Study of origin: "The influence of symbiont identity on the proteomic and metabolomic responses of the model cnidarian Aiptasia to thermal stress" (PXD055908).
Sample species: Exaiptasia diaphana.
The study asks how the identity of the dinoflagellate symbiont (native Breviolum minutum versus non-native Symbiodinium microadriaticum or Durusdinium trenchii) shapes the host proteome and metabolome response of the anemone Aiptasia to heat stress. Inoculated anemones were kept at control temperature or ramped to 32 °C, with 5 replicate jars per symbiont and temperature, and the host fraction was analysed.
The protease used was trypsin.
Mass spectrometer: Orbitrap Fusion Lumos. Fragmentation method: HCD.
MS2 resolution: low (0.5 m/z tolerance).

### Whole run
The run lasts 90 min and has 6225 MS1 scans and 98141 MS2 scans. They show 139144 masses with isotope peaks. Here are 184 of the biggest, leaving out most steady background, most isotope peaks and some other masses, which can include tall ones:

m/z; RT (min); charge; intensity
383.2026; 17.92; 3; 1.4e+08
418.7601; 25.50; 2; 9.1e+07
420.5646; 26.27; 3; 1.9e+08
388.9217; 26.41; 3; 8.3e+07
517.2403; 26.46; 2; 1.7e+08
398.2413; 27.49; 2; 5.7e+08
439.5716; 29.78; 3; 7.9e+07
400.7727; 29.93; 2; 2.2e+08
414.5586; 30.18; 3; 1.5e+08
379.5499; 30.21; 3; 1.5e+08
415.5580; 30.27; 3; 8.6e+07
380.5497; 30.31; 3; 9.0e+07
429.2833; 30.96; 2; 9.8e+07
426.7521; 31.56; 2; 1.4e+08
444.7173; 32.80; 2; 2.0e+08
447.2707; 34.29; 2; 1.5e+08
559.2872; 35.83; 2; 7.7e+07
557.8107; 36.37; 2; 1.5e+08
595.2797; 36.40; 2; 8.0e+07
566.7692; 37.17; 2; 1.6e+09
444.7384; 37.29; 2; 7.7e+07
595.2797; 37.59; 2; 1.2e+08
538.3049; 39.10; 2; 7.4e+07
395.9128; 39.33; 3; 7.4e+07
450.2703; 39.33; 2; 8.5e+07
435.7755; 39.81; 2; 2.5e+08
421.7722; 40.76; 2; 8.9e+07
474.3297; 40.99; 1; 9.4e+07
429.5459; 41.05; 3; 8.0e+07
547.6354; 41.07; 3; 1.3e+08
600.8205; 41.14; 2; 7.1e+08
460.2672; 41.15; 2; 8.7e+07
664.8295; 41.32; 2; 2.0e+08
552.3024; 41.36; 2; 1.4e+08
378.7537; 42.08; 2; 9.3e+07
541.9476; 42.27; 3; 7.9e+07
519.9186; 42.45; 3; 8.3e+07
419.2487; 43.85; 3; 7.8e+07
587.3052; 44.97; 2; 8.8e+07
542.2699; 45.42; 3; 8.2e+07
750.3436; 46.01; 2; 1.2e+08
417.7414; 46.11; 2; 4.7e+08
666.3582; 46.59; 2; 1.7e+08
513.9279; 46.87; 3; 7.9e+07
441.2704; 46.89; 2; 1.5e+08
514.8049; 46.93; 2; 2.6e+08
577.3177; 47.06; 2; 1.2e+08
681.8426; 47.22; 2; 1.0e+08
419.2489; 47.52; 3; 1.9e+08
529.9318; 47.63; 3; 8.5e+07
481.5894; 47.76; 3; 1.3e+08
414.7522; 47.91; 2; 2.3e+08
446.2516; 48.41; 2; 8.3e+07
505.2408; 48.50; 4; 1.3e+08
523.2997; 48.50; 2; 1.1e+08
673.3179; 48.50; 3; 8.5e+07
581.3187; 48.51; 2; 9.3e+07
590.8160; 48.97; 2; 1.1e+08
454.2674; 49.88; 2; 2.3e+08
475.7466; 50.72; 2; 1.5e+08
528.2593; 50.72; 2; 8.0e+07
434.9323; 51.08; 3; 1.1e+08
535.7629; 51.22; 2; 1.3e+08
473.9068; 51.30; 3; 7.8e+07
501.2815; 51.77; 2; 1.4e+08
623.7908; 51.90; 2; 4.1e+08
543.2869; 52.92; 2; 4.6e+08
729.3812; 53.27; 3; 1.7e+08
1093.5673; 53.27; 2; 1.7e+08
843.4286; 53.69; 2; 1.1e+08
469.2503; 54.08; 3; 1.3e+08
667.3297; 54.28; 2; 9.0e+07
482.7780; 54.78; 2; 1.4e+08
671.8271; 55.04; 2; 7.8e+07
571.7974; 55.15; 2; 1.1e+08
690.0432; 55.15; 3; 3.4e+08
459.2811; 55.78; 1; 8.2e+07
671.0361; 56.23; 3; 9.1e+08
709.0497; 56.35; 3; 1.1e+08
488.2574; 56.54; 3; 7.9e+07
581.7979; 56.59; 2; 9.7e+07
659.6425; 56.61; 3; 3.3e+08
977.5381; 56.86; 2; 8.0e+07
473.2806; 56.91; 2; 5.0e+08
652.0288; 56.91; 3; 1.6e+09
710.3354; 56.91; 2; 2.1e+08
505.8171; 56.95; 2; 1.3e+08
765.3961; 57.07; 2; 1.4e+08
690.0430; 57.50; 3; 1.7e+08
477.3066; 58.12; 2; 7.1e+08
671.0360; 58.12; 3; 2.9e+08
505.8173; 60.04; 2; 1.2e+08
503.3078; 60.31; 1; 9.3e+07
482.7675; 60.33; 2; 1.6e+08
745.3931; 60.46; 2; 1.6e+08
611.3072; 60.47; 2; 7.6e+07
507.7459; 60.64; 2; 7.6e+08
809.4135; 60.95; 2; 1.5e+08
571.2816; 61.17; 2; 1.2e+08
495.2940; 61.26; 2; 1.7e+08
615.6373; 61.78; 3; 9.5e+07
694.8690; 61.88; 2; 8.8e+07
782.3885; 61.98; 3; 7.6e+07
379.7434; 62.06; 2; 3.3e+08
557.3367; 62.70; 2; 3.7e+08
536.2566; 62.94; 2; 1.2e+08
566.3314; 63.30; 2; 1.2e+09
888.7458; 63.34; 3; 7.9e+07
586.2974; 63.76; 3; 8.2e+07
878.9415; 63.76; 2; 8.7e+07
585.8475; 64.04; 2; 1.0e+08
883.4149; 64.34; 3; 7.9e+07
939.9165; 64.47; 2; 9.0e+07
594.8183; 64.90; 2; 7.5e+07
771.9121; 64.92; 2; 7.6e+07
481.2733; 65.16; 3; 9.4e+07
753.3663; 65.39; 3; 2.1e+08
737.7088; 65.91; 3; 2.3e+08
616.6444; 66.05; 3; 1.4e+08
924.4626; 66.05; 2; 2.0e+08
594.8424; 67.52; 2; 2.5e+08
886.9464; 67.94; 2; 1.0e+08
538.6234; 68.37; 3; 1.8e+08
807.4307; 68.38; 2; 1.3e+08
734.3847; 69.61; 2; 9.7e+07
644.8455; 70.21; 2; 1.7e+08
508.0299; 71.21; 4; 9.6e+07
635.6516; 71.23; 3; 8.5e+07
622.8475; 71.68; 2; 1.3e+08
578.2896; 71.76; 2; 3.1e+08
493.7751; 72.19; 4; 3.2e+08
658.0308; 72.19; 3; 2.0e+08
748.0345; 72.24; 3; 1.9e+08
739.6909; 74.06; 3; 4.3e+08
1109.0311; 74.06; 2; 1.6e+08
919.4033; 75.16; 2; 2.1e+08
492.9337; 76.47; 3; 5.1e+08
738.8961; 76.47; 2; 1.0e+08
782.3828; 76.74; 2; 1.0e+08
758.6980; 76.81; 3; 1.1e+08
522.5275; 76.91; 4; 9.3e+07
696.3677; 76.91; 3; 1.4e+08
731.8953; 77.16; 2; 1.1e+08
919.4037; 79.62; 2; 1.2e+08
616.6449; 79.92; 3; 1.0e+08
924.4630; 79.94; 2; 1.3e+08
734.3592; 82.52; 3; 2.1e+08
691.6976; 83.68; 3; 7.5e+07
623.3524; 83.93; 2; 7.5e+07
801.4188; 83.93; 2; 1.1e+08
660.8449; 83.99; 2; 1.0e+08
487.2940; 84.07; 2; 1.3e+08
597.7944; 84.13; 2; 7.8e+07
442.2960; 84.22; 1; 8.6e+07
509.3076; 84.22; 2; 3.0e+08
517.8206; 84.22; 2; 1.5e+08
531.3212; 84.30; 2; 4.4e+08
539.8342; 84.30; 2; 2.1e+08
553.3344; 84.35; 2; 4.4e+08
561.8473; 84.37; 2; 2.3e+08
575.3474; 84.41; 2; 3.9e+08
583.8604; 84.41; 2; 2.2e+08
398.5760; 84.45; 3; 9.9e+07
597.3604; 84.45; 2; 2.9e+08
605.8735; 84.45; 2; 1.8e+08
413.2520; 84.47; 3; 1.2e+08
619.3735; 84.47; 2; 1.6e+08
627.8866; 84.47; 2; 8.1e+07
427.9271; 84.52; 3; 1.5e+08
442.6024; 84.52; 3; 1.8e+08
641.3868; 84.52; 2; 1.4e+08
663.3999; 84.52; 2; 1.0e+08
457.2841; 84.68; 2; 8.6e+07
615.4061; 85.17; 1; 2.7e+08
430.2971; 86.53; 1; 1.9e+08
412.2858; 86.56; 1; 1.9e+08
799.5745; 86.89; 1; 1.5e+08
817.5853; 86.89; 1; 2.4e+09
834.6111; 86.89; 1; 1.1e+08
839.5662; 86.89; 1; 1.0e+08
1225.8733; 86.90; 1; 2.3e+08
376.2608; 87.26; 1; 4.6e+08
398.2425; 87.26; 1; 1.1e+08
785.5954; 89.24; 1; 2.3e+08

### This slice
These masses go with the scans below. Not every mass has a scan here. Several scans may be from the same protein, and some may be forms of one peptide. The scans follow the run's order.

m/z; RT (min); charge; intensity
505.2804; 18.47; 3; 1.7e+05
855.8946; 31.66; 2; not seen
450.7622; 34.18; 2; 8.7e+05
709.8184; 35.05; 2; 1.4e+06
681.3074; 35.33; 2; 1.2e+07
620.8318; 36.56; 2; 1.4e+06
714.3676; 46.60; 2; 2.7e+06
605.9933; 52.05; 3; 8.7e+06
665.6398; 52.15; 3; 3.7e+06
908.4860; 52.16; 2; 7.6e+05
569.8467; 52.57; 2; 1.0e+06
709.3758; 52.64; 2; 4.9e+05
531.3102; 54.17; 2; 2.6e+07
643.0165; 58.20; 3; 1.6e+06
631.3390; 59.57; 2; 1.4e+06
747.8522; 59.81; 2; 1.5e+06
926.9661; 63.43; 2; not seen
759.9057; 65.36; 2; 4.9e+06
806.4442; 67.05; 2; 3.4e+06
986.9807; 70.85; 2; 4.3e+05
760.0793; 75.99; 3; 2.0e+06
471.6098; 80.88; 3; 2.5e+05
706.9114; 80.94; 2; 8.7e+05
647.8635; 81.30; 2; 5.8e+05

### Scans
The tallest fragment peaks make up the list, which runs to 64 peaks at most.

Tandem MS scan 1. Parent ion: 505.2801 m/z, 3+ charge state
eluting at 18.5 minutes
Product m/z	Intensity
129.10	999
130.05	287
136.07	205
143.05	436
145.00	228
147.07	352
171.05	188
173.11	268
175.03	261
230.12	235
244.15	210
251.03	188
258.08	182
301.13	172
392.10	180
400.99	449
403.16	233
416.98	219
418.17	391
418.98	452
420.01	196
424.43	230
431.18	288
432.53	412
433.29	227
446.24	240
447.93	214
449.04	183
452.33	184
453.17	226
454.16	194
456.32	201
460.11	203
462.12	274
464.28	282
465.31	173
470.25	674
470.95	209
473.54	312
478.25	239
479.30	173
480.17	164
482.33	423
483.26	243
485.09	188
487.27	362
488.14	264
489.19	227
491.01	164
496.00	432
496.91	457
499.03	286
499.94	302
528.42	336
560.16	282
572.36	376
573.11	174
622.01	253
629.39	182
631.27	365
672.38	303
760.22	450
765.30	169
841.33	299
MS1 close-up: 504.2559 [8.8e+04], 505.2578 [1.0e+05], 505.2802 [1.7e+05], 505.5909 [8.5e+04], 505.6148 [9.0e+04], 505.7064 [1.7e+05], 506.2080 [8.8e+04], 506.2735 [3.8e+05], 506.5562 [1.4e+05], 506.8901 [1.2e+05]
Best candidate: GLTVSSKPAGEPDKK
Match probability: 0.99
Labelled peaks: y1 = 147.07; y4 = 487.27; y9 2+ = 485.09; y11 2+ = 572.36; y12 2+ = 622.01; y13 2+ = 672.38; b2 = 171.05; y1-H2O = 129.10; y2-NH3 = 258.08; a2 = 143.05; a3 or y4 2+ = 244.15; y8 or b9 = 841.33

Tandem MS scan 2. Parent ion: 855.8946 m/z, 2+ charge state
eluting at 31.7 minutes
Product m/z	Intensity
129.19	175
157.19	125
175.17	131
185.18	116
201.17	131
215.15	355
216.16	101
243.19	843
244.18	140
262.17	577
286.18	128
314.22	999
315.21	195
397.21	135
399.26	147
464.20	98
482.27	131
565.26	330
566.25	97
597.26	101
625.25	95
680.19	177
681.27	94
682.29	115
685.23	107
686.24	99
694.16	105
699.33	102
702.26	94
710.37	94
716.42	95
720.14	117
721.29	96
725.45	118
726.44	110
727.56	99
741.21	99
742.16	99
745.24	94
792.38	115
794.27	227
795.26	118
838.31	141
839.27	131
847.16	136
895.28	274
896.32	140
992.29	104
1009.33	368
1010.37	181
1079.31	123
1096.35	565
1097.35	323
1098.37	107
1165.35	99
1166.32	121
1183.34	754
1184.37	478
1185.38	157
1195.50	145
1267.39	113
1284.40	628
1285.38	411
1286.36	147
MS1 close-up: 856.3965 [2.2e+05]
Best candidate: LEALTSSNTNDTSDSR
Match probability: 0.99
Labelled peaks: y1 = 175.17; y2 = 262.17; y4 = 464.20; y5 = 565.26; y6 = 680.19; y7 = 794.27; y8 = 895.28; y9 = 1009.33; y10 = 1096.35; y11 = 1183.34; y12 = 1284.40; y13 2+ = 699.33; b2 = 243.19; b3 = 314.22; b7 = 702.26; y9-NH3 = 992.29; y10-NH3 = 1079.31; y11-H2O = 1165.35; y11-NH3 = 1166.32; y12-NH3 = 1267.39; b6-H2O = 597.26; a2 = 215.15; a3 = 286.18; a4 = 399.26; y5 M+1 = 566.25; y6 M+1 = 681.27; y7 M+1 = 795.26; y8 M+1 = 896.32; y9 M+1 = 1010.37; y10 M+1 = 1097.35; y11 M+1 = 1184.37; y12 M+1 = 1285.38

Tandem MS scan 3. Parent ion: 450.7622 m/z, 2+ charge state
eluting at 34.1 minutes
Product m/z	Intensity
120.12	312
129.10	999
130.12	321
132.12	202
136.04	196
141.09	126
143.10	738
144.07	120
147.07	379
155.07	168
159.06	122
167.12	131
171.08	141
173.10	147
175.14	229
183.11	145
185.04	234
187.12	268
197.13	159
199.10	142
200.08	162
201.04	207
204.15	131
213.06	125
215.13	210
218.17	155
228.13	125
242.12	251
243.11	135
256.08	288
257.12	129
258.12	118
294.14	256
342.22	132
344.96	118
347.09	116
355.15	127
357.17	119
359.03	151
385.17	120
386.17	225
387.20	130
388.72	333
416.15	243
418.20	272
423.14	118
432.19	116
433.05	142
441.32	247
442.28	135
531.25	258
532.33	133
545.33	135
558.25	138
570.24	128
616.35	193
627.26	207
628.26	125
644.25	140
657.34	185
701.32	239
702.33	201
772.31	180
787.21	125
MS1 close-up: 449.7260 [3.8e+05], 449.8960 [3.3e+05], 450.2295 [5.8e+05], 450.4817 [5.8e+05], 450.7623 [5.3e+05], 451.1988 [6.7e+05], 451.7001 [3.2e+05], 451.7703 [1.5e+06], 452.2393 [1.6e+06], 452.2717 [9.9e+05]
Best candidate: GAAGLIAEAK
Match probability: 0.99
Labelled peaks: y1 = 147.07; y2 = 218.17; y3 = 347.09; y4 = 418.20; y5 = 531.25; y7 = 701.32; b3 = 200.08; b4 = 257.12; y2-NH3 = 201.04; b2 or y1-H2O = 129.10

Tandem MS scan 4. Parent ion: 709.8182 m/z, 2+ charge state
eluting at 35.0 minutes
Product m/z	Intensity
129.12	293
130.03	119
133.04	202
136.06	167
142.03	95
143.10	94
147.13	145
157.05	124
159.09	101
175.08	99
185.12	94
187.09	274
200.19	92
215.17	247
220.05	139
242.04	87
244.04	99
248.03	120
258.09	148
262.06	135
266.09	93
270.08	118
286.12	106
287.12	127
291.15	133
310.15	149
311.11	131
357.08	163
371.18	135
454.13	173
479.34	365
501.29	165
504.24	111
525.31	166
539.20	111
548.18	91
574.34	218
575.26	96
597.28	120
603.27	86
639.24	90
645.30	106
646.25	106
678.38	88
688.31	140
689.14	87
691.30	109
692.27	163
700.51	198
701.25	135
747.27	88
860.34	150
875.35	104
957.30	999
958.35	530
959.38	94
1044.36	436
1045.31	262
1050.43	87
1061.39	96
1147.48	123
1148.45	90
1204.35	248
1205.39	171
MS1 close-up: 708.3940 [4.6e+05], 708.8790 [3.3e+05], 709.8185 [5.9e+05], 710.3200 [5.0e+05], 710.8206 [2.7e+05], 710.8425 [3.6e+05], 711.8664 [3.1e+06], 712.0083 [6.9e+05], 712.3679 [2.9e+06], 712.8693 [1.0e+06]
Best candidate: LTC[+57.0215]SPD[+57.0215]YAYGSK
Match probability: 0.90
Labelled peaks: y1 = 147.13; y3 = 291.15; y4 = 454.13; y5 = 525.31; y6 = 688.31; y7 = 860.34; y8 = 957.30; y8 2+ = 479.34; y9 = 1044.36; y10 = 1204.35; b2 = 215.17; y1-H2O = 129.12; b3-H2O = 357.08; a2 = 187.09; immonium Y = 136.06; y8 M+1 = 958.35; y9 M+1 = 1045.31; y10 M+1 = 1205.39

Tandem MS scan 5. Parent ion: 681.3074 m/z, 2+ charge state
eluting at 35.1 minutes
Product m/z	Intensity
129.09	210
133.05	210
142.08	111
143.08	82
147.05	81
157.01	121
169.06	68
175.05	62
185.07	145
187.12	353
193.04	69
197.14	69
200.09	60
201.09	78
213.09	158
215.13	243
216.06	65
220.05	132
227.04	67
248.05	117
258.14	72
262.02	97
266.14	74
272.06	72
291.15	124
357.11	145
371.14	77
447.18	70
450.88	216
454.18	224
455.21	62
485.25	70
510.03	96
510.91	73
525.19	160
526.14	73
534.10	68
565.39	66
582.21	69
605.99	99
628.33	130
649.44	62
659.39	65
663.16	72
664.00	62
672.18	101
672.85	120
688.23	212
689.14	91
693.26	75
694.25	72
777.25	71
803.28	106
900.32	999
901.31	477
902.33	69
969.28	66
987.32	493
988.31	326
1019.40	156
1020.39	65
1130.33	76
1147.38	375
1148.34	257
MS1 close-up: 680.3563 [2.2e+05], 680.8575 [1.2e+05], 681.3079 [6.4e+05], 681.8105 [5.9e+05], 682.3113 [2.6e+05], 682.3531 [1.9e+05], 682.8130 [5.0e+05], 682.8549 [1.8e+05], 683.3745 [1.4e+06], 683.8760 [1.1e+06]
Relative to scan 4, this peptide measures about 57.02 Da lighter. The peaks in common include scan 4's b2, y1, y3, y4, y5 and y6. Shifted by that mass, divided by the ion's charge: that scan's y7 to 803.28, y8 to 900.32, y8 2+ to 450.88, y9 to 987.32, y10 to 1147.38.
Best candidate: LTC[+57.0215]SPDYAYGSK
Match probability: 0.99
Labelled peaks: y1 = 147.05; y3 = 291.15; y4 = 454.18; y5 = 525.19; y6 = 688.23; y7 = 803.28; y8 = 900.32; y8 2+ = 450.88; y9 = 987.32; y10 = 1147.38; b2 = 215.13; y1-H2O = 129.09; y9-H2O = 969.28; y10-NH3 = 1130.33; b2-H2O = 197.14; b3-H2O = 357.11; a2 = 187.12; parent-H2O 2+ = 672.18; y4 M+1 = 455.21; y5 M+1 = 526.14; y6 M+1 = 689.14; y8 M+1 = 901.31; y9 M+1 = 988.31; y10 M+1 = 1148.34

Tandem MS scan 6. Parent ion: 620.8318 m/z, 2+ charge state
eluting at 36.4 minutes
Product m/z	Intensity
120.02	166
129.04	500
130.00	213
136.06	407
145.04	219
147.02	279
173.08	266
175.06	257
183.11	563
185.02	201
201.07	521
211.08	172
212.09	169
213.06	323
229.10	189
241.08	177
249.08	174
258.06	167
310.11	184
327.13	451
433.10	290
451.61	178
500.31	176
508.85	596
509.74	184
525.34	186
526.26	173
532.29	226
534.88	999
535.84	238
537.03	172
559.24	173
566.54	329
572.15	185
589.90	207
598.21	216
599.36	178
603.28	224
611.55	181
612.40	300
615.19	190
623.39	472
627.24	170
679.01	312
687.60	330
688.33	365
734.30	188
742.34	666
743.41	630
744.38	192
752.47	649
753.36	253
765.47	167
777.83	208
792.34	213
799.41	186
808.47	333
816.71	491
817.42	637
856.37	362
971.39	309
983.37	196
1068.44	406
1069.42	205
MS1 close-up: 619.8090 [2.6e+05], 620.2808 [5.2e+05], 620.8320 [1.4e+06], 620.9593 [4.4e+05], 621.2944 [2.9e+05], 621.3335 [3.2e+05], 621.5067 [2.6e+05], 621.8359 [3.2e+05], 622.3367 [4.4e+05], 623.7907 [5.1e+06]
Best candidate: ATPDNPLVANTK
Match probability: 0.99
Labelled peaks: y1 = 147.02; y4 = 433.10; y5 = 532.29; y7 = 742.34; y8 = 856.37; y9 = 971.39; y10 = 1068.44; y10 2+ = 534.88; b2 = 173.08; y1-H2O = 129.04; y6-H2O = 627.24; a2 = 145.04; y10 M+1 = 1069.42

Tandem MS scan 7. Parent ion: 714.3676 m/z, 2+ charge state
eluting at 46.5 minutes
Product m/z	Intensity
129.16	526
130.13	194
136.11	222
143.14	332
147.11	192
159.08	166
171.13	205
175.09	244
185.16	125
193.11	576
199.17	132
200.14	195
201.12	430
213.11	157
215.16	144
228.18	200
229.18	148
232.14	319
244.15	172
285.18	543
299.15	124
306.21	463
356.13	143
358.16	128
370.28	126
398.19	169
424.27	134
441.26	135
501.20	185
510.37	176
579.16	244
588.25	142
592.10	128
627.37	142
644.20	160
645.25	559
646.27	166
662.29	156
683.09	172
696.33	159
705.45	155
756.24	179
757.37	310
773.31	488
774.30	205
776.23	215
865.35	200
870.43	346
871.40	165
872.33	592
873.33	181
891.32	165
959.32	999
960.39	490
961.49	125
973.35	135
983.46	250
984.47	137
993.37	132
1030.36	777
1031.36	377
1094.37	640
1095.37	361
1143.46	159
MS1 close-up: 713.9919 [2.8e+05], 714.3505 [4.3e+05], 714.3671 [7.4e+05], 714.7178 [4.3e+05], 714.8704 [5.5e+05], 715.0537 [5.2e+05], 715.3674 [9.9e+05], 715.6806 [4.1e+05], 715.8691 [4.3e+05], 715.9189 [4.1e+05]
Best candidate: GINLASVQGSGPDGR
Match probability: 0.99
Labelled peaks: y1 = 175.09; y2 = 232.14; y5 = 501.20; y6 = 588.25; y7 = 645.25; y8 = 773.31; y9 = 872.33; y10 = 959.32; y11 = 1030.36; y12 = 1143.46; b2 = 171.13; b3 = 285.18; b4 = 398.19; y2-NH3 = 215.16; y8-NH3 = 756.24; a2 = 143.14; a4 = 370.28; a5 = 441.26; parent-H2O 2+ = 705.45; y7 M+1 = 646.27; y8 M+1 = 774.30; y9 M+1 = 873.33; y10 M+1 = 960.39; y11 M+1 = 1031.36

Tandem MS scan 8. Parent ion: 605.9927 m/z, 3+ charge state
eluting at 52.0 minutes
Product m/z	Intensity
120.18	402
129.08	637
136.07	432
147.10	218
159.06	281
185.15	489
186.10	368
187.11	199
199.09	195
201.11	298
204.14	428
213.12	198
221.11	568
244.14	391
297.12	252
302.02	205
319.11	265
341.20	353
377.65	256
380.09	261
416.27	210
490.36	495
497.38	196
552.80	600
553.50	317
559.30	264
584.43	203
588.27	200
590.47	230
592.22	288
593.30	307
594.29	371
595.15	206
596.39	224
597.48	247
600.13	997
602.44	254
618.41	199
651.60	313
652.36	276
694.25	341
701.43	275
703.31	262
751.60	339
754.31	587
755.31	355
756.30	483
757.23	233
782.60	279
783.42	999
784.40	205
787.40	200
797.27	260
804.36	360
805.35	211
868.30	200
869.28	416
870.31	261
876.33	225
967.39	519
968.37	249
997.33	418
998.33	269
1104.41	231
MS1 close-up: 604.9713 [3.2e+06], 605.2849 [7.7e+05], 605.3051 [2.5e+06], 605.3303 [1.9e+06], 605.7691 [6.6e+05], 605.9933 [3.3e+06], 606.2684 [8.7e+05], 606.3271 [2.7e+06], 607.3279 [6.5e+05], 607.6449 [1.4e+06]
Best candidate: QGQTVVVHYTGTLIDGK
Match probability: 0.99
Labelled peaks: y1 = 147.10; y2 = 204.14; y3 = 319.11; y7 = 703.31; y8 = 804.36; y9 = 967.39; y10 = 1104.41; y10 2+ = 552.80; y11 2+ = 602.44; y12 2+ = 651.60; y13 2+ = 701.43; y1-H2O = 129.08; y3-NH3 = 302.02; y8-NH3 = 787.40; b3-NH3 = 297.12; b8-H2O 2+ = 416.27; parent-H2O 3+ = 600.13; immonium Y = 136.07; y8 M+1 = 805.35; y9 M+1 = 968.37

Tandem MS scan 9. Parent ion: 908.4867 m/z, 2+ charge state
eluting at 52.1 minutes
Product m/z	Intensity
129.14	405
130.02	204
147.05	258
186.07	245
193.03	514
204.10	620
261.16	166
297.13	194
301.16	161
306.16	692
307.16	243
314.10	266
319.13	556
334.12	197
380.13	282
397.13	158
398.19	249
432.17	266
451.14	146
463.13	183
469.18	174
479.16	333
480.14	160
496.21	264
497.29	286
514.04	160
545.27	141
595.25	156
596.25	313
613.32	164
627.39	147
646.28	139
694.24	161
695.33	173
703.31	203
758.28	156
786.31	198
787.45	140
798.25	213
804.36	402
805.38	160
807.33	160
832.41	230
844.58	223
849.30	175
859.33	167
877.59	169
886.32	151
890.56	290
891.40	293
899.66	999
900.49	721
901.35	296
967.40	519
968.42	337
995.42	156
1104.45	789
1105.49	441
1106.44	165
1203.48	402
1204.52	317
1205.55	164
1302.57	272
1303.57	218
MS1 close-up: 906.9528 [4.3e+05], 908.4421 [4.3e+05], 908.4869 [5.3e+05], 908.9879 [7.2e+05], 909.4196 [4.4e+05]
Same neutral mass as scan 8, in a different charge state and at about the same time. The peaks in common include scan 8's y1, y2, y3, y7, y8, y9 and y10.
Best candidate: QGQTVVVHYTGTLIDGK
Match probability: 0.99
Labelled peaks: y1 = 147.05; y2 = 204.10; y3 = 319.13; y4 = 432.17; y5 = 545.27; y6 = 646.28; y7 = 703.31; y8 = 804.36; y9 = 967.40; y10 = 1104.45; y11 = 1203.48; y12 = 1302.57; y16 2+ = 844.58; b3 = 314.10; b5 = 514.04; b6 = 613.32; b8 = 849.30; y3-H2O = 301.16; b3-NH3 = 297.13; b4-H2O = 397.13; b4-NH3 = 398.19; b5-H2O = 496.21; b6-H2O = 595.25; b6-NH3 = 596.25; b7-H2O = 694.24; b7-NH3 = 695.33; b8-NH3 = 832.41; b9-NH3 = 995.42; b2 or y2-H2O = 186.07; parent-H2O 2+ = 899.66; y8 M+1 = 805.38; y9 M+1 = 968.42; y10 M+1 = 1105.49; y11 M+1 = 1204.52; y12 M+1 = 1303.57

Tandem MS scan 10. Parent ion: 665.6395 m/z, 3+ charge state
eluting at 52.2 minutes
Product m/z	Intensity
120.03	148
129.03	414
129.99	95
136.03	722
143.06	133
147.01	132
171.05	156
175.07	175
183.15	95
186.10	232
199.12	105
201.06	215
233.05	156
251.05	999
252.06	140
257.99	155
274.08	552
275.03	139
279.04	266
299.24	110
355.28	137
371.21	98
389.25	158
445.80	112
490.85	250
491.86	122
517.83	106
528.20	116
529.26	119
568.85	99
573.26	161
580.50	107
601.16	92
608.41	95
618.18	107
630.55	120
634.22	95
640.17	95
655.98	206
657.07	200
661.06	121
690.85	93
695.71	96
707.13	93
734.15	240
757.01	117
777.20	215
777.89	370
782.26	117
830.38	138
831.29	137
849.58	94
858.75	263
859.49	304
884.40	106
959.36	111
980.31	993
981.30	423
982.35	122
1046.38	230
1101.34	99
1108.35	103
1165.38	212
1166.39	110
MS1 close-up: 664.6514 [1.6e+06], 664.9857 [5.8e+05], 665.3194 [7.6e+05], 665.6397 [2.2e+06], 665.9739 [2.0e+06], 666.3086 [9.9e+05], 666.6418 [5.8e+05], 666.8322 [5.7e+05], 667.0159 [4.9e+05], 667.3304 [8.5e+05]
Best candidate: DYYSSTLGKPTYDDDVR
Match probability: 0.98
Labelled peaks: y1 = 175.07; y2 = 274.08; y6 = 782.26; y8 = 980.31; y8 2+ = 490.85; y9 = 1108.35; y10 = 1165.38; y14 2+ = 777.20; y15 2+ = 858.75; b2 = 279.04; b4 = 529.26; b7 = 830.38; y5-H2O = 601.16; a2 = 251.05; y3 or y10 3+ = 389.25; immonium Y = 136.03; y8 M+1 = 981.30; y10 M+1 = 1166.39

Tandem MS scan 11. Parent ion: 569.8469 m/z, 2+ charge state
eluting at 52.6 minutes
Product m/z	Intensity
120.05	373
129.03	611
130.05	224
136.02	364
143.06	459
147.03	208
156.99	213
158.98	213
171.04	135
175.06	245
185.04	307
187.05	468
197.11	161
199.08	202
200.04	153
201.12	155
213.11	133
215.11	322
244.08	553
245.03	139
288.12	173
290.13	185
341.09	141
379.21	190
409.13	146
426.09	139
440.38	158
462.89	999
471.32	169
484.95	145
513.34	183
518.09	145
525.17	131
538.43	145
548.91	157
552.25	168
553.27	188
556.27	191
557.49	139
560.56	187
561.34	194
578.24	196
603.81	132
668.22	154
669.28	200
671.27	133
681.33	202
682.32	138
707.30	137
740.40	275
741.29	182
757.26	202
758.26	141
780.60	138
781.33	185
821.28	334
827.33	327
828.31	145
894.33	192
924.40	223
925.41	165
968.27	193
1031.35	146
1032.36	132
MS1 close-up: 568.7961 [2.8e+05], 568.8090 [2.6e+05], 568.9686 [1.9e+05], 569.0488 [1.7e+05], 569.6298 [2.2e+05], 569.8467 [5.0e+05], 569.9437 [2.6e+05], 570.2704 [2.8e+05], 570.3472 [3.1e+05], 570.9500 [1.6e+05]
Best candidate: LTPSAIAQIPK
Match probability: 0.99
Labelled peaks: y1 = 147.03; y2 = 244.08; y5 = 556.27; y6 = 669.28; y7 = 740.40; y8 = 827.33; y9 = 924.40; y9 2+ = 462.89; y10 2+ = 513.34; b2 = 215.11; y1-H2O = 129.03; b2-H2O = 197.11; a2 = 187.05; y8 M+1 = 828.31; y9 M+1 = 925.41

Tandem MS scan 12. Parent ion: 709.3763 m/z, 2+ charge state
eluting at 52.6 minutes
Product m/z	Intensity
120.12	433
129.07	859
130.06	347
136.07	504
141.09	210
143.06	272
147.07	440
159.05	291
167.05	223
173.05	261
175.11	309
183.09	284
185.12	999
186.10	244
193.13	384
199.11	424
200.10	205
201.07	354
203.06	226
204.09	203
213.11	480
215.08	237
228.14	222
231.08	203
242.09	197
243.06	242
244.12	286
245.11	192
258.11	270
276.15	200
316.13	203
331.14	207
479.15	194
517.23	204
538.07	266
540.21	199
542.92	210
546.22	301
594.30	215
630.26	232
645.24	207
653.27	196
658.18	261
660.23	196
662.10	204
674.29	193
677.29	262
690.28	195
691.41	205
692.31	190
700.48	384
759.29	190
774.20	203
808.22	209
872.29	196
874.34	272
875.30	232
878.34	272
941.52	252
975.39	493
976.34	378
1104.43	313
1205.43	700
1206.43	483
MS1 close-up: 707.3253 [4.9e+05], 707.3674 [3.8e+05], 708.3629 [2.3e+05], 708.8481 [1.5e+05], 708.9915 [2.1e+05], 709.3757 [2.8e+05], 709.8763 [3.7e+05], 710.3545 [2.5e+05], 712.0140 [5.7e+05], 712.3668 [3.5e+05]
Best candidate: IVTETDELE[+57.0215]LAK
Match probability: 0.90
Labelled peaks: y1 = 147.07; y3 = 331.14; y4 = 517.23; y5 = 630.26; y6 = 759.29; y7 = 874.34; y8 = 975.39; y9 = 1104.43; y10 = 1205.43; b2 = 213.11; y1-H2O = 129.07; y2-NH3 = 201.07; a2 = 185.12; parent-H2O 2+ = 700.48; y8 M+1 = 976.34; y10 M+1 = 1206.43

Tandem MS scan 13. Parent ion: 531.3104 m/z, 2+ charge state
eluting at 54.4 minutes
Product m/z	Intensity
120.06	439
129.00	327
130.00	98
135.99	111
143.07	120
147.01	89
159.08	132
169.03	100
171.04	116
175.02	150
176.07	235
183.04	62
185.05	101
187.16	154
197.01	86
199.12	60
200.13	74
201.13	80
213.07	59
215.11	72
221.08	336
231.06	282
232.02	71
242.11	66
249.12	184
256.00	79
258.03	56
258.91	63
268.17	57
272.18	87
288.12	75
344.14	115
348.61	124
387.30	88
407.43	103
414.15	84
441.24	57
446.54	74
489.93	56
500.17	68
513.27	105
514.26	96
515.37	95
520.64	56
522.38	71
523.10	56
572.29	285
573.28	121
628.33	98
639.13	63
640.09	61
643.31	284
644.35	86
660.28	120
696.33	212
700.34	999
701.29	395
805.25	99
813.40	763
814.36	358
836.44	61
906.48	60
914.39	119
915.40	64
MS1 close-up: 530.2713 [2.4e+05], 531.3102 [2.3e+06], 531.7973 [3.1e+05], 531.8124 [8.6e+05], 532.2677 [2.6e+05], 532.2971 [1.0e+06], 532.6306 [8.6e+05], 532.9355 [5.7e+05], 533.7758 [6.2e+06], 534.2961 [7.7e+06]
Best candidate: FTLGAGQVIR
Match probability: 0.99
Labelled peaks: y1 = 175.02; y2 = 288.12; y3 = 387.30; y5 = 572.29; y6 = 643.31; y7 = 700.34; y8 = 813.40; y8 2+ = 407.43; y9 = 914.39; b2 = 249.12; b2-H2O = 231.06; b3-H2O = 344.14; a2 = 221.08; parent-H2O 2+ = 522.38; y5 M+1 = 573.28; y6 M+1 = 644.35; y7 M+1 = 701.29; y8 M+1 = 814.36; y9 M+1 = 915.40

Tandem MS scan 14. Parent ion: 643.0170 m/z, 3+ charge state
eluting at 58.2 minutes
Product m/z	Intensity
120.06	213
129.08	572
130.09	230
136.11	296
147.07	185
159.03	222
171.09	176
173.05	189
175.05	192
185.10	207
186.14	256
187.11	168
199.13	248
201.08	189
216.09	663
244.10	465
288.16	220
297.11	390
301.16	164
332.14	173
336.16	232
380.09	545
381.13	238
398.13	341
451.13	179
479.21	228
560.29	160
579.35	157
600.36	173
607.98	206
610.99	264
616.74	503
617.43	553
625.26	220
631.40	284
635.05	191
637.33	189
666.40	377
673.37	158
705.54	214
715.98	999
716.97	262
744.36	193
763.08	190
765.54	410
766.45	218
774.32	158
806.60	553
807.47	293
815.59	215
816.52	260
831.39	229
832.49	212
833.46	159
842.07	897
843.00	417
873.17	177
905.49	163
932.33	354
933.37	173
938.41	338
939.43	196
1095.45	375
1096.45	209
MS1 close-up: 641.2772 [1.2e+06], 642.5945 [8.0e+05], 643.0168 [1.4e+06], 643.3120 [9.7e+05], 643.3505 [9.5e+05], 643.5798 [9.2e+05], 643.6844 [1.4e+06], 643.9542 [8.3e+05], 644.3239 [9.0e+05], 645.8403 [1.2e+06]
Best candidate: [-17.0265]-QGQTVVVHYTGTLIDGKK
Match probability: 0.99
Labelled peaks: y1 = 147.07; y3 = 332.14; y5 = 560.29; y6 = 673.37; y7 = 774.32; y8 = 831.39; y9 = 932.33; y10 = 1095.45; y11 2+ = 616.74; y12 2+ = 666.40; y13 2+ = 715.98; y14 2+ = 765.54; b3 = 297.11; b4 = 398.13; y1-H2O = 129.08; b4-H2O = 380.09; b5-H2O = 479.21; parent-H2O 3+ = 637.33; immonium Y = 136.11; y9 M+1 = 933.37

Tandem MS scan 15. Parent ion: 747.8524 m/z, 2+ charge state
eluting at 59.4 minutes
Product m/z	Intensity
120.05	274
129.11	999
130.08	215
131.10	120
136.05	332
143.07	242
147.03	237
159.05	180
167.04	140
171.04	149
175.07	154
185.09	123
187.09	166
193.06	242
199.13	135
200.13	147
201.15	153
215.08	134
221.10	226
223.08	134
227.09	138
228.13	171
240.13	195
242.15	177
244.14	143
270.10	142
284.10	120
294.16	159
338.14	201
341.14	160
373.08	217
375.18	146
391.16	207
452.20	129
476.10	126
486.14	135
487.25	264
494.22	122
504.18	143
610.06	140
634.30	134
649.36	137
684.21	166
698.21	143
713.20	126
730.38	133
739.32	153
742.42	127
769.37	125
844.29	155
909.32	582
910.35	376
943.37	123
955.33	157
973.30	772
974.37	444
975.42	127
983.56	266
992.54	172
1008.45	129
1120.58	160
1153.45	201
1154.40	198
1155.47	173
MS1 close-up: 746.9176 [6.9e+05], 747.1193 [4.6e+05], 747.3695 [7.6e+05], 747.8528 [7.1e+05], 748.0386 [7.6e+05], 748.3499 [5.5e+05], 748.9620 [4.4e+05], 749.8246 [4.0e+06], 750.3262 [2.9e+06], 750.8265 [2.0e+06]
Best candidate: GYTSLPYNM[+15.9949]FTGK
Match probability: 0.90
Labelled peaks: y1 = 147.03; y4 = 452.20; y6 = 713.20; y8 = 973.30; y8 2+ = 487.25; b2 = 221.10; y1-H2O = 129.11; y2-NH3 = 187.09; y8-H2O = 955.33; b4-H2O = 391.16; b5-H2O = 504.18; a2 = 193.06; a3 = 294.16; a5 = 494.22; immonium F = 120.05; immonium Y = 136.05; y8 M+1 = 974.37

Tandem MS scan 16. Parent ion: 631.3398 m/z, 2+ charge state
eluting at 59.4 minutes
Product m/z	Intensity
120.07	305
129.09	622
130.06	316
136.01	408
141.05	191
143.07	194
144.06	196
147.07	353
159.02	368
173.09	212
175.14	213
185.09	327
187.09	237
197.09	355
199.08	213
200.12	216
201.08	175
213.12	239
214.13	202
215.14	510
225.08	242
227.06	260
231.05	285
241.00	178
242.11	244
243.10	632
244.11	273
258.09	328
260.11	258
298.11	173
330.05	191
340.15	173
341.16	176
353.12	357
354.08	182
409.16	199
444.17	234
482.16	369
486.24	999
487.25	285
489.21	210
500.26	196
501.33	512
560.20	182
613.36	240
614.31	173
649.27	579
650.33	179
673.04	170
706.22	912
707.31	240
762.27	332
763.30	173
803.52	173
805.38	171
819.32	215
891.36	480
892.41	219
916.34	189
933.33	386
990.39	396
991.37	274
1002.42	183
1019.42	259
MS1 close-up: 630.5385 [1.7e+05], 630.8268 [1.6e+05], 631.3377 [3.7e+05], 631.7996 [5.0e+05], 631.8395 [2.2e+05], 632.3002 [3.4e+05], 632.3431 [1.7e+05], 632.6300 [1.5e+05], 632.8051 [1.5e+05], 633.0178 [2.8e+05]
Best candidate: ELQELYPEIK
Match probability: 0.99
Labelled peaks: y1 = 147.07; y2 = 260.11; y4 = 486.24; y5 = 649.27; y6 = 762.27; y7 = 891.36; y8 = 1019.42; b2 = 243.10; b4 = 500.26; b5 = 613.36; b8 = 1002.42; y1-H2O = 129.09; y2-H2O = 242.11; b2-H2O = 225.08; b3-H2O = 353.12; b4-H2O = 482.16; a2 = 215.14; immonium Y = 136.01; y4 M+1 = 487.25; y5 M+1 = 650.33; y6 M+1 = 763.30; y7 M+1 = 892.41

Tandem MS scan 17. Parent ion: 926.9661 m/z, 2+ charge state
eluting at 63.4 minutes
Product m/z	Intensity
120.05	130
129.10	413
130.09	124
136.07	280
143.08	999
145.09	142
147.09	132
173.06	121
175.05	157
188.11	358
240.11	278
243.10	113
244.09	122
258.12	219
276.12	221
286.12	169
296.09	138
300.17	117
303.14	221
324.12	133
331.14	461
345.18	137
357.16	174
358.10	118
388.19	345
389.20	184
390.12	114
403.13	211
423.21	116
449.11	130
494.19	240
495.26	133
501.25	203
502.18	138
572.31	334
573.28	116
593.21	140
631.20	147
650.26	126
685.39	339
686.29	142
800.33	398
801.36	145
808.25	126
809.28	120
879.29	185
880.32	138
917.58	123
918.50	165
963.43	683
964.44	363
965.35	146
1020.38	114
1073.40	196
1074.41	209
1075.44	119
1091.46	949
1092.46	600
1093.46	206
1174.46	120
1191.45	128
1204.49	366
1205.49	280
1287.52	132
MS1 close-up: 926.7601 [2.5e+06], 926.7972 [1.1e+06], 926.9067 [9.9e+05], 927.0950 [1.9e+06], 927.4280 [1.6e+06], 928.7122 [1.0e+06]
Best candidate: TASGGQM[+15.9949]IQYDIALGGVR
Match probability: 0.99
Labelled peaks: y1 = 175.05; y3 = 331.14; y4 = 388.19; y5 = 501.25; y6 = 572.31; y7 = 685.39; y8 = 800.33; y9 = 963.43; y10 = 1091.46; y11 = 1204.49; b2 = 173.06; b6 = 502.18; b7-H2O = 631.20; a2 = 145.09; immonium Y = 136.07; y6 M+1 = 573.28; y7 M+1 = 686.29; y8 M+1 = 801.36; y9 M+1 = 964.44; y10 M+1 = 1092.46; y11 M+1 = 1205.49

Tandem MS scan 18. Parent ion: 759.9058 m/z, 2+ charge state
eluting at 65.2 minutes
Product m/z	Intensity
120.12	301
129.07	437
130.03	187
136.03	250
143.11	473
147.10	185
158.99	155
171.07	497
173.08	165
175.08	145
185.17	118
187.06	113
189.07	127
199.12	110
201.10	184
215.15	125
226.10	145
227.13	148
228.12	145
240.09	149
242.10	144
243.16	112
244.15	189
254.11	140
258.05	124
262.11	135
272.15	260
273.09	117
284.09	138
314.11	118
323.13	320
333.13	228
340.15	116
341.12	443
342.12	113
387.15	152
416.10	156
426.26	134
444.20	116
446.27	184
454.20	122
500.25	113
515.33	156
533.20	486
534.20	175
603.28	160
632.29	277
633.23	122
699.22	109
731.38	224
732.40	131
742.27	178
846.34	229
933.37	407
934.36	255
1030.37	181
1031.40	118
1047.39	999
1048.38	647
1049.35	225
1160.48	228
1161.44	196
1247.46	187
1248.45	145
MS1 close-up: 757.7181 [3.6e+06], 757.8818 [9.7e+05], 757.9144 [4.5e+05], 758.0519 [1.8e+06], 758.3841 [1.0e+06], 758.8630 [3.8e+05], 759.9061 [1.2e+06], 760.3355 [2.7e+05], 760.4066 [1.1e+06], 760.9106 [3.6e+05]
Best candidate: GLTSINSDVVSLADK
Match probability: 0.99
Labelled peaks: y1 = 147.10; y2 = 262.11; y3 = 333.13; y4 = 446.27; y5 = 533.20; y6 = 632.29; y7 = 731.38; y8 = 846.34; y9 = 933.37; y10 = 1047.39; y11 = 1160.48; y12 = 1247.46; b2 = 171.07; b3 = 272.15; y1-H2O = 129.07; y10-NH3 = 1030.37; b3-H2O = 254.11; b4-H2O = 341.12; b5-H2O = 454.20; a2 = 143.11; a5 = 444.20; a3 or y2-H2O = 244.15; y5 M+1 = 534.20; y6 M+1 = 633.23; y7 M+1 = 732.40; y9 M+1 = 934.36; y10-NH3 M+1 = 1031.40; y10 M+1 = 1048.38; y11 M+1 = 1161.44; y12 M+1 = 1248.45

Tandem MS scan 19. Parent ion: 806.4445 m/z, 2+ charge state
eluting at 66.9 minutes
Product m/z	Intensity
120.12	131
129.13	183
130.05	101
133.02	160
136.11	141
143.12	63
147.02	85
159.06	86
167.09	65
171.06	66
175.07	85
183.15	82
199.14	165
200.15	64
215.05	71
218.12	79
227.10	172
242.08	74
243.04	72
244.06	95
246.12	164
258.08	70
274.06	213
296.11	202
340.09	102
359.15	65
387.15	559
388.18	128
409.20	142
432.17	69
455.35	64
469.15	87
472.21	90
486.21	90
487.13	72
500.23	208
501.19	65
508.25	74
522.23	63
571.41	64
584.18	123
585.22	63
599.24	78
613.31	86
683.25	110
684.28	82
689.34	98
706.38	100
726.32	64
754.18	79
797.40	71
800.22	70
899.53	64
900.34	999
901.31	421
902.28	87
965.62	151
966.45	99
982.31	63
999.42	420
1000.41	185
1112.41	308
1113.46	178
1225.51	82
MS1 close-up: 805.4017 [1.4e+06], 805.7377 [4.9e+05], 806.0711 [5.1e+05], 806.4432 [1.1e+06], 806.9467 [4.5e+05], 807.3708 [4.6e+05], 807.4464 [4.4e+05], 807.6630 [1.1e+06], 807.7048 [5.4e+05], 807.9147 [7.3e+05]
Best candidate: LLC[+57.0215]IIVPNQEDVAK
Match probability: 0.99
Labelled peaks: y1 = 147.02; y2 = 218.12; y4 = 432.17; y6 = 689.34; y8 = 900.34; y9 = 999.42; y10 = 1112.41; y11 = 1225.51; b2 = 227.10; b3 = 387.15; b4 = 500.23; b5 = 613.31; y1-H2O = 129.13; a2 = 199.14; a3 = 359.15; a4 = 472.21; parent-H2O 2+ = 797.40; b3 M+1 = 388.18; b4 M+1 = 501.19; y8 M+1 = 901.31; y9 M+1 = 1000.41; y10 M+1 = 1113.46

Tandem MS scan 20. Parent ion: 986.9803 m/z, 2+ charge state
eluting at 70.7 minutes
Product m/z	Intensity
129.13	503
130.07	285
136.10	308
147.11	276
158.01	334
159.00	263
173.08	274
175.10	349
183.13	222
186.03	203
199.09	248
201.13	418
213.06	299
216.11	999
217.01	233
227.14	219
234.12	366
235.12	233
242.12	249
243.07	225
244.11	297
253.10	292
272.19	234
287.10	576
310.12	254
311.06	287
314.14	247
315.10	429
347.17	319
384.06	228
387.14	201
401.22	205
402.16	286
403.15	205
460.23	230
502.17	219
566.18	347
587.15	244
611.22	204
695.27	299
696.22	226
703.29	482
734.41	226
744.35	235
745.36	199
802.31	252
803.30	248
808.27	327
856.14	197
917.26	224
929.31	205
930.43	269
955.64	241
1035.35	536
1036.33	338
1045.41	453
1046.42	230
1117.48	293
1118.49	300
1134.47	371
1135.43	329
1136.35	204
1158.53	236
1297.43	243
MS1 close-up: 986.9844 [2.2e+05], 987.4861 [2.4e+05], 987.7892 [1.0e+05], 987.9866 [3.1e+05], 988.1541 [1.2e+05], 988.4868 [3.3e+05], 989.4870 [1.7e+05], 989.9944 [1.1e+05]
Best candidate: SIAEM[+15.9949]GAYVNLLEYNNR
Match probability: 0.99
Labelled peaks: y1 = 175.10; y3 = 403.15; y4 = 566.18; y5 = 695.27; y6 = 808.27; y8 = 1035.35; y9 = 1134.47; y10 = 1297.43; b2 = 201.13; b3 = 272.19; b4 = 401.22; y1-NH3 = 158.01; y9-NH3 = 1117.48; b2-H2O = 183.13; b6-H2O = 587.15; a2 = 173.08; a3 = 244.11; immonium Y = 136.10; y8 M+1 = 1036.33; y9 M+1 = 1135.43

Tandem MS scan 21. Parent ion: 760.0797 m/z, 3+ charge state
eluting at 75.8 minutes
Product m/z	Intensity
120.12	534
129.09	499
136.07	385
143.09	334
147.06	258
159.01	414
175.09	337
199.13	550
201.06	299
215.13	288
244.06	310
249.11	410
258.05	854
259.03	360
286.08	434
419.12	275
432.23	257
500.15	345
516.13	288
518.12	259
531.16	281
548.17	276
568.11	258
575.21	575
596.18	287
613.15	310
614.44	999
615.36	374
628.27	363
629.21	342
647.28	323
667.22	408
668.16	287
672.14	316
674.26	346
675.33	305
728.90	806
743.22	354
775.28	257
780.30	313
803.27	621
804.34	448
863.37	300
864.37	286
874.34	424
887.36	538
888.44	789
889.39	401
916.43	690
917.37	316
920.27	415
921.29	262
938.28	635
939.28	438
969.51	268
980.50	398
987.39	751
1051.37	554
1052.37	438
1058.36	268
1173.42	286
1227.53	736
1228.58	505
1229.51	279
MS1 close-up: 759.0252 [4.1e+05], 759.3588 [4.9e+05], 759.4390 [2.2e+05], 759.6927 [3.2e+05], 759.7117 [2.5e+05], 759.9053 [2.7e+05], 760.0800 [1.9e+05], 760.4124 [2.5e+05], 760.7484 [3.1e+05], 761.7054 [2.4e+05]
Best candidate: [-17.0265]-QHPSYALTGIPTLIEVGTNKR
Match probability: 0.99
Labelled peaks: y1 = 175.09; y4 = 518.12; y5 = 575.21; y6 = 674.26; y7 = 803.27; y8 = 916.43; y11 = 1227.53; y11 2+ = 614.44; b2 = 249.11; b5 = 596.18; b6 = 667.22; b7 = 780.30; b9 = 938.28; b10 = 1051.37; b8-H2O 2+ = 432.23; b9-H2O = 920.27; a5 = 568.11; immonium Y = 136.07; y8 M+1 = 917.37; b9 M+1 = 939.28; b10 M+1 = 1052.37; y11 M+1 = 1228.58

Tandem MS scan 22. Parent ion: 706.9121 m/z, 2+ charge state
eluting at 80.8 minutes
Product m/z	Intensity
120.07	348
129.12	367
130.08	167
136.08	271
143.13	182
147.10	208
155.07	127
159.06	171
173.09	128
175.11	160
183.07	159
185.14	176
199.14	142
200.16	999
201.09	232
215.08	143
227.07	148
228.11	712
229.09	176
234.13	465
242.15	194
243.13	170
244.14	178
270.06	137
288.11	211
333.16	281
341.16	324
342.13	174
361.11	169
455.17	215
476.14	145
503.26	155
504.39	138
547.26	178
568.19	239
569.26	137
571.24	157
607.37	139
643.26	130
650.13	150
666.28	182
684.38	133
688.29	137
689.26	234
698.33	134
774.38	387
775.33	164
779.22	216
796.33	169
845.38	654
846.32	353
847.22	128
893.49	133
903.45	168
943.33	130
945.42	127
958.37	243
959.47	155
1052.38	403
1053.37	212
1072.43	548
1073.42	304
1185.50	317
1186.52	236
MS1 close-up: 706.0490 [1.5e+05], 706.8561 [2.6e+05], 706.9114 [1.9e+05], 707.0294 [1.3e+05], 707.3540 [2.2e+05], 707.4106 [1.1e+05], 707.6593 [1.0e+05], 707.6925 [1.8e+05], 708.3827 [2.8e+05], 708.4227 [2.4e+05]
Best candidate: NIINIAGGIADTLK
Match probability: 0.99
Labelled peaks: y1 = 147.10; y3 = 361.11; y4 = 476.14; y5 = 547.26; y8 = 774.38; y9 = 845.38; y10 = 958.37; y11 = 1072.43; y12 = 1185.50; y13 2+ = 650.13; b2 = 228.11; b3 = 341.16; b4 = 455.17; b5 = 568.19; b11 = 1052.38; y1-H2O = 129.12; y2-H2O = 242.15; y6-NH3 = 643.26; a2 = 200.16; y8 M+1 = 775.33; y9 M+1 = 846.32; y10 M+1 = 959.47; b11 M+1 = 1053.37; y11 M+1 = 1073.42; y12 M+1 = 1186.52

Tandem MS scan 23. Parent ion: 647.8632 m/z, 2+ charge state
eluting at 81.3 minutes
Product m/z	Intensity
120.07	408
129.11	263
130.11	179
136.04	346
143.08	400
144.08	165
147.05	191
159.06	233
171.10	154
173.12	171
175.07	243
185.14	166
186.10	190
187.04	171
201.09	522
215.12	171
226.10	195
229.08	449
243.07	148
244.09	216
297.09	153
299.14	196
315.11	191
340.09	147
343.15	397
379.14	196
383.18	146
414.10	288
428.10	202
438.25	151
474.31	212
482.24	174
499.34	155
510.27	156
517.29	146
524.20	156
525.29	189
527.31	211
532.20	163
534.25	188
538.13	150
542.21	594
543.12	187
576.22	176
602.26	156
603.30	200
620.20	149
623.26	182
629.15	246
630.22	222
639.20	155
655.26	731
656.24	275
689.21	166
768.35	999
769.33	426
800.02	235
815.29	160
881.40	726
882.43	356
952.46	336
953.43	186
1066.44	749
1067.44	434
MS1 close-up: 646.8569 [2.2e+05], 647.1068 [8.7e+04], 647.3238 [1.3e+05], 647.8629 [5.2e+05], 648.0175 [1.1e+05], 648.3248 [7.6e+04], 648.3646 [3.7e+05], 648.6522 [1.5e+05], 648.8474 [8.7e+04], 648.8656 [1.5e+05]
Best candidate: VENALLLYFGR
Match probability: 0.99
Labelled peaks: y1 = 175.07; y3 = 379.14; y4 = 542.21; y5 = 655.26; y6 = 768.35; y7 = 881.40; y8 = 952.46; y9 = 1066.44; b2 = 229.08; b3 = 343.15; b4 = 414.10; b5 = 527.31; y4-H2O = 524.20; b6-NH3 = 623.26; a2 = 201.09; a3 = 315.11; immonium F = 120.07; immonium Y = 136.04; y4 M+1 = 543.12; y5 M+1 = 656.24; y6 M+1 = 769.33; y7 M+1 = 882.43; y8 M+1 = 953.43; y9 M+1 = 1067.44

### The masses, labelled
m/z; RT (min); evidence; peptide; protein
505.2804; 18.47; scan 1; GLTVSSKPAGEPDKK; Laminin subunit alpha-1 (A0A913YU16)
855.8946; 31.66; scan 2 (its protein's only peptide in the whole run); LEALTSSNTNDTSDSR; Neurabin-1 (A0A913WW98) (rests on one peptide)
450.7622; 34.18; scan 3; GAAGLIAEAK; Laminin subunit alpha-1 (A0A913YU16)
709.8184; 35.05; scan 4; LTC[+57.0215]SPD[+57.0215]YAYGSK; peptidylprolyl isomerase (A0A913WSW7)
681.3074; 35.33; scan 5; LTC[+57.0215]SPDYAYGSK; peptidylprolyl isomerase (A0A913WSW7)
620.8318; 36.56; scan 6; ATPDNPLVANTK; Nuclear autoantigenic sperm protein (A0A913X1M2)
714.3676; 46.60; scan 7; GINLASVQGSGPDGR; Acetyltransferase component of pyruvate dehydrogenase complex (A0A913WX16)
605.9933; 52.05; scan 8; QGQTVVVHYTGTLIDGK; peptidylprolyl isomerase (A0A913WSW7)
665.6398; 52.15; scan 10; DYYSSTLGKPTYDDDVR; DOMON domain-containing protein (A0A913XCP0)
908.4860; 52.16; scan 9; QGQTVVVHYTGTLIDGK; peptidylprolyl isomerase (A0A913WSW7)
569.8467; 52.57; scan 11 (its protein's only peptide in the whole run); LTPSAIAQIPK; RING-type E3 ubiquitin transferase (A0A913WPC7) (rests on one peptide)
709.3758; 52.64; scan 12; IVTETDELE[+57.0215]LAK; Eukaryotic translation initiation factor 2 subunit 1 (A0A913WTE2)
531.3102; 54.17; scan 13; FTLGAGQVIR; peptidylprolyl isomerase (A0A913WSW7)
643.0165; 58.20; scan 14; [-17.0265]-QGQTVVVHYTGTLIDGKK; peptidylprolyl isomerase (A0A913WSW7)
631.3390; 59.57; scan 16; ELQELYPEIK; Nuclear autoantigenic sperm protein (A0A913X1M2)
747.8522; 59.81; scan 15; GYTSLPYNM[+15.9949]FTGK; DOMON domain-containing protein (A0A913XCP0)
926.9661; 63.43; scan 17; TASGGQM[+15.9949]IQYDIALGGVR; DOMON domain-containing protein (A0A913XCP0)
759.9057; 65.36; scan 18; GLTSINSDVVSLADK; Acetyltransferase component of pyruvate dehydrogenase complex (A0A913WX16)
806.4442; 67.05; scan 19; LLC[+57.0215]IIVPNQEDVAK; Acetyltransferase component of pyruvate dehydrogenase complex (A0A913WX16)
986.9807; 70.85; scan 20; SIAEM[+15.9949]GAYVNLLEYNNR; Eukaryotic translation initiation factor 2 subunit 1 (A0A913WTE2)
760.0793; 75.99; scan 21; [-17.0265]-QHPSYALTGIPTLIEVGTNKR; Thioredoxin domain-containing protein 17 (A0A913WT81)
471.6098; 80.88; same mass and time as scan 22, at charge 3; NIINIAGGIADTLK; Laminin subunit alpha-1 (A0A913YU16)
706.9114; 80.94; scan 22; NIINIAGGIADTLK; Laminin subunit alpha-1 (A0A913YU16)
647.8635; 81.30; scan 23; VENALLLYFGR; Laminin subunit alpha-1 (A0A913YU16)

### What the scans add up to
- Scans 1, 3, 22 and 23: 4 peptides of Laminin subunit alpha-1 (A0A913YU16). These scans cover residues 2177-2186, 2432-2445, 2907-2917 and 3757-3771 of its 3967 residues.
- Scans 4, 5, 8, 9, 13 and 14: 4 peptides of peptidylprolyl isomerase (A0A913WSW7). These scans cover residues 18-35, 48-57 and 74-85 of its 107 residues.
- Scans 6 and 16: 2 peptides of Nuclear autoantigenic sperm protein (A0A913X1M2). These scans cover residues 427-438 and 442-451 of its 563 residues.
- Scans 7, 18 and 19: 3 peptides of Acetyltransferase component of pyruvate dehydrogenase complex (A0A913WX16). These scans cover residues 140-153, 222-236 and 379-393 of its 494 residues.
- Scans 10, 15 and 17: 3 peptides of DOMON domain-containing protein (A0A913XCP0). These scans cover residues 67-84, 93-109 and 173-185 of its 226 residues.
- Scans 12 and 20: 2 peptides of Eukaryotic translation initiation factor 2 subunit 1 (A0A913WTE2). These scans cover residues 25-41 and 275-286 of its 314 residues.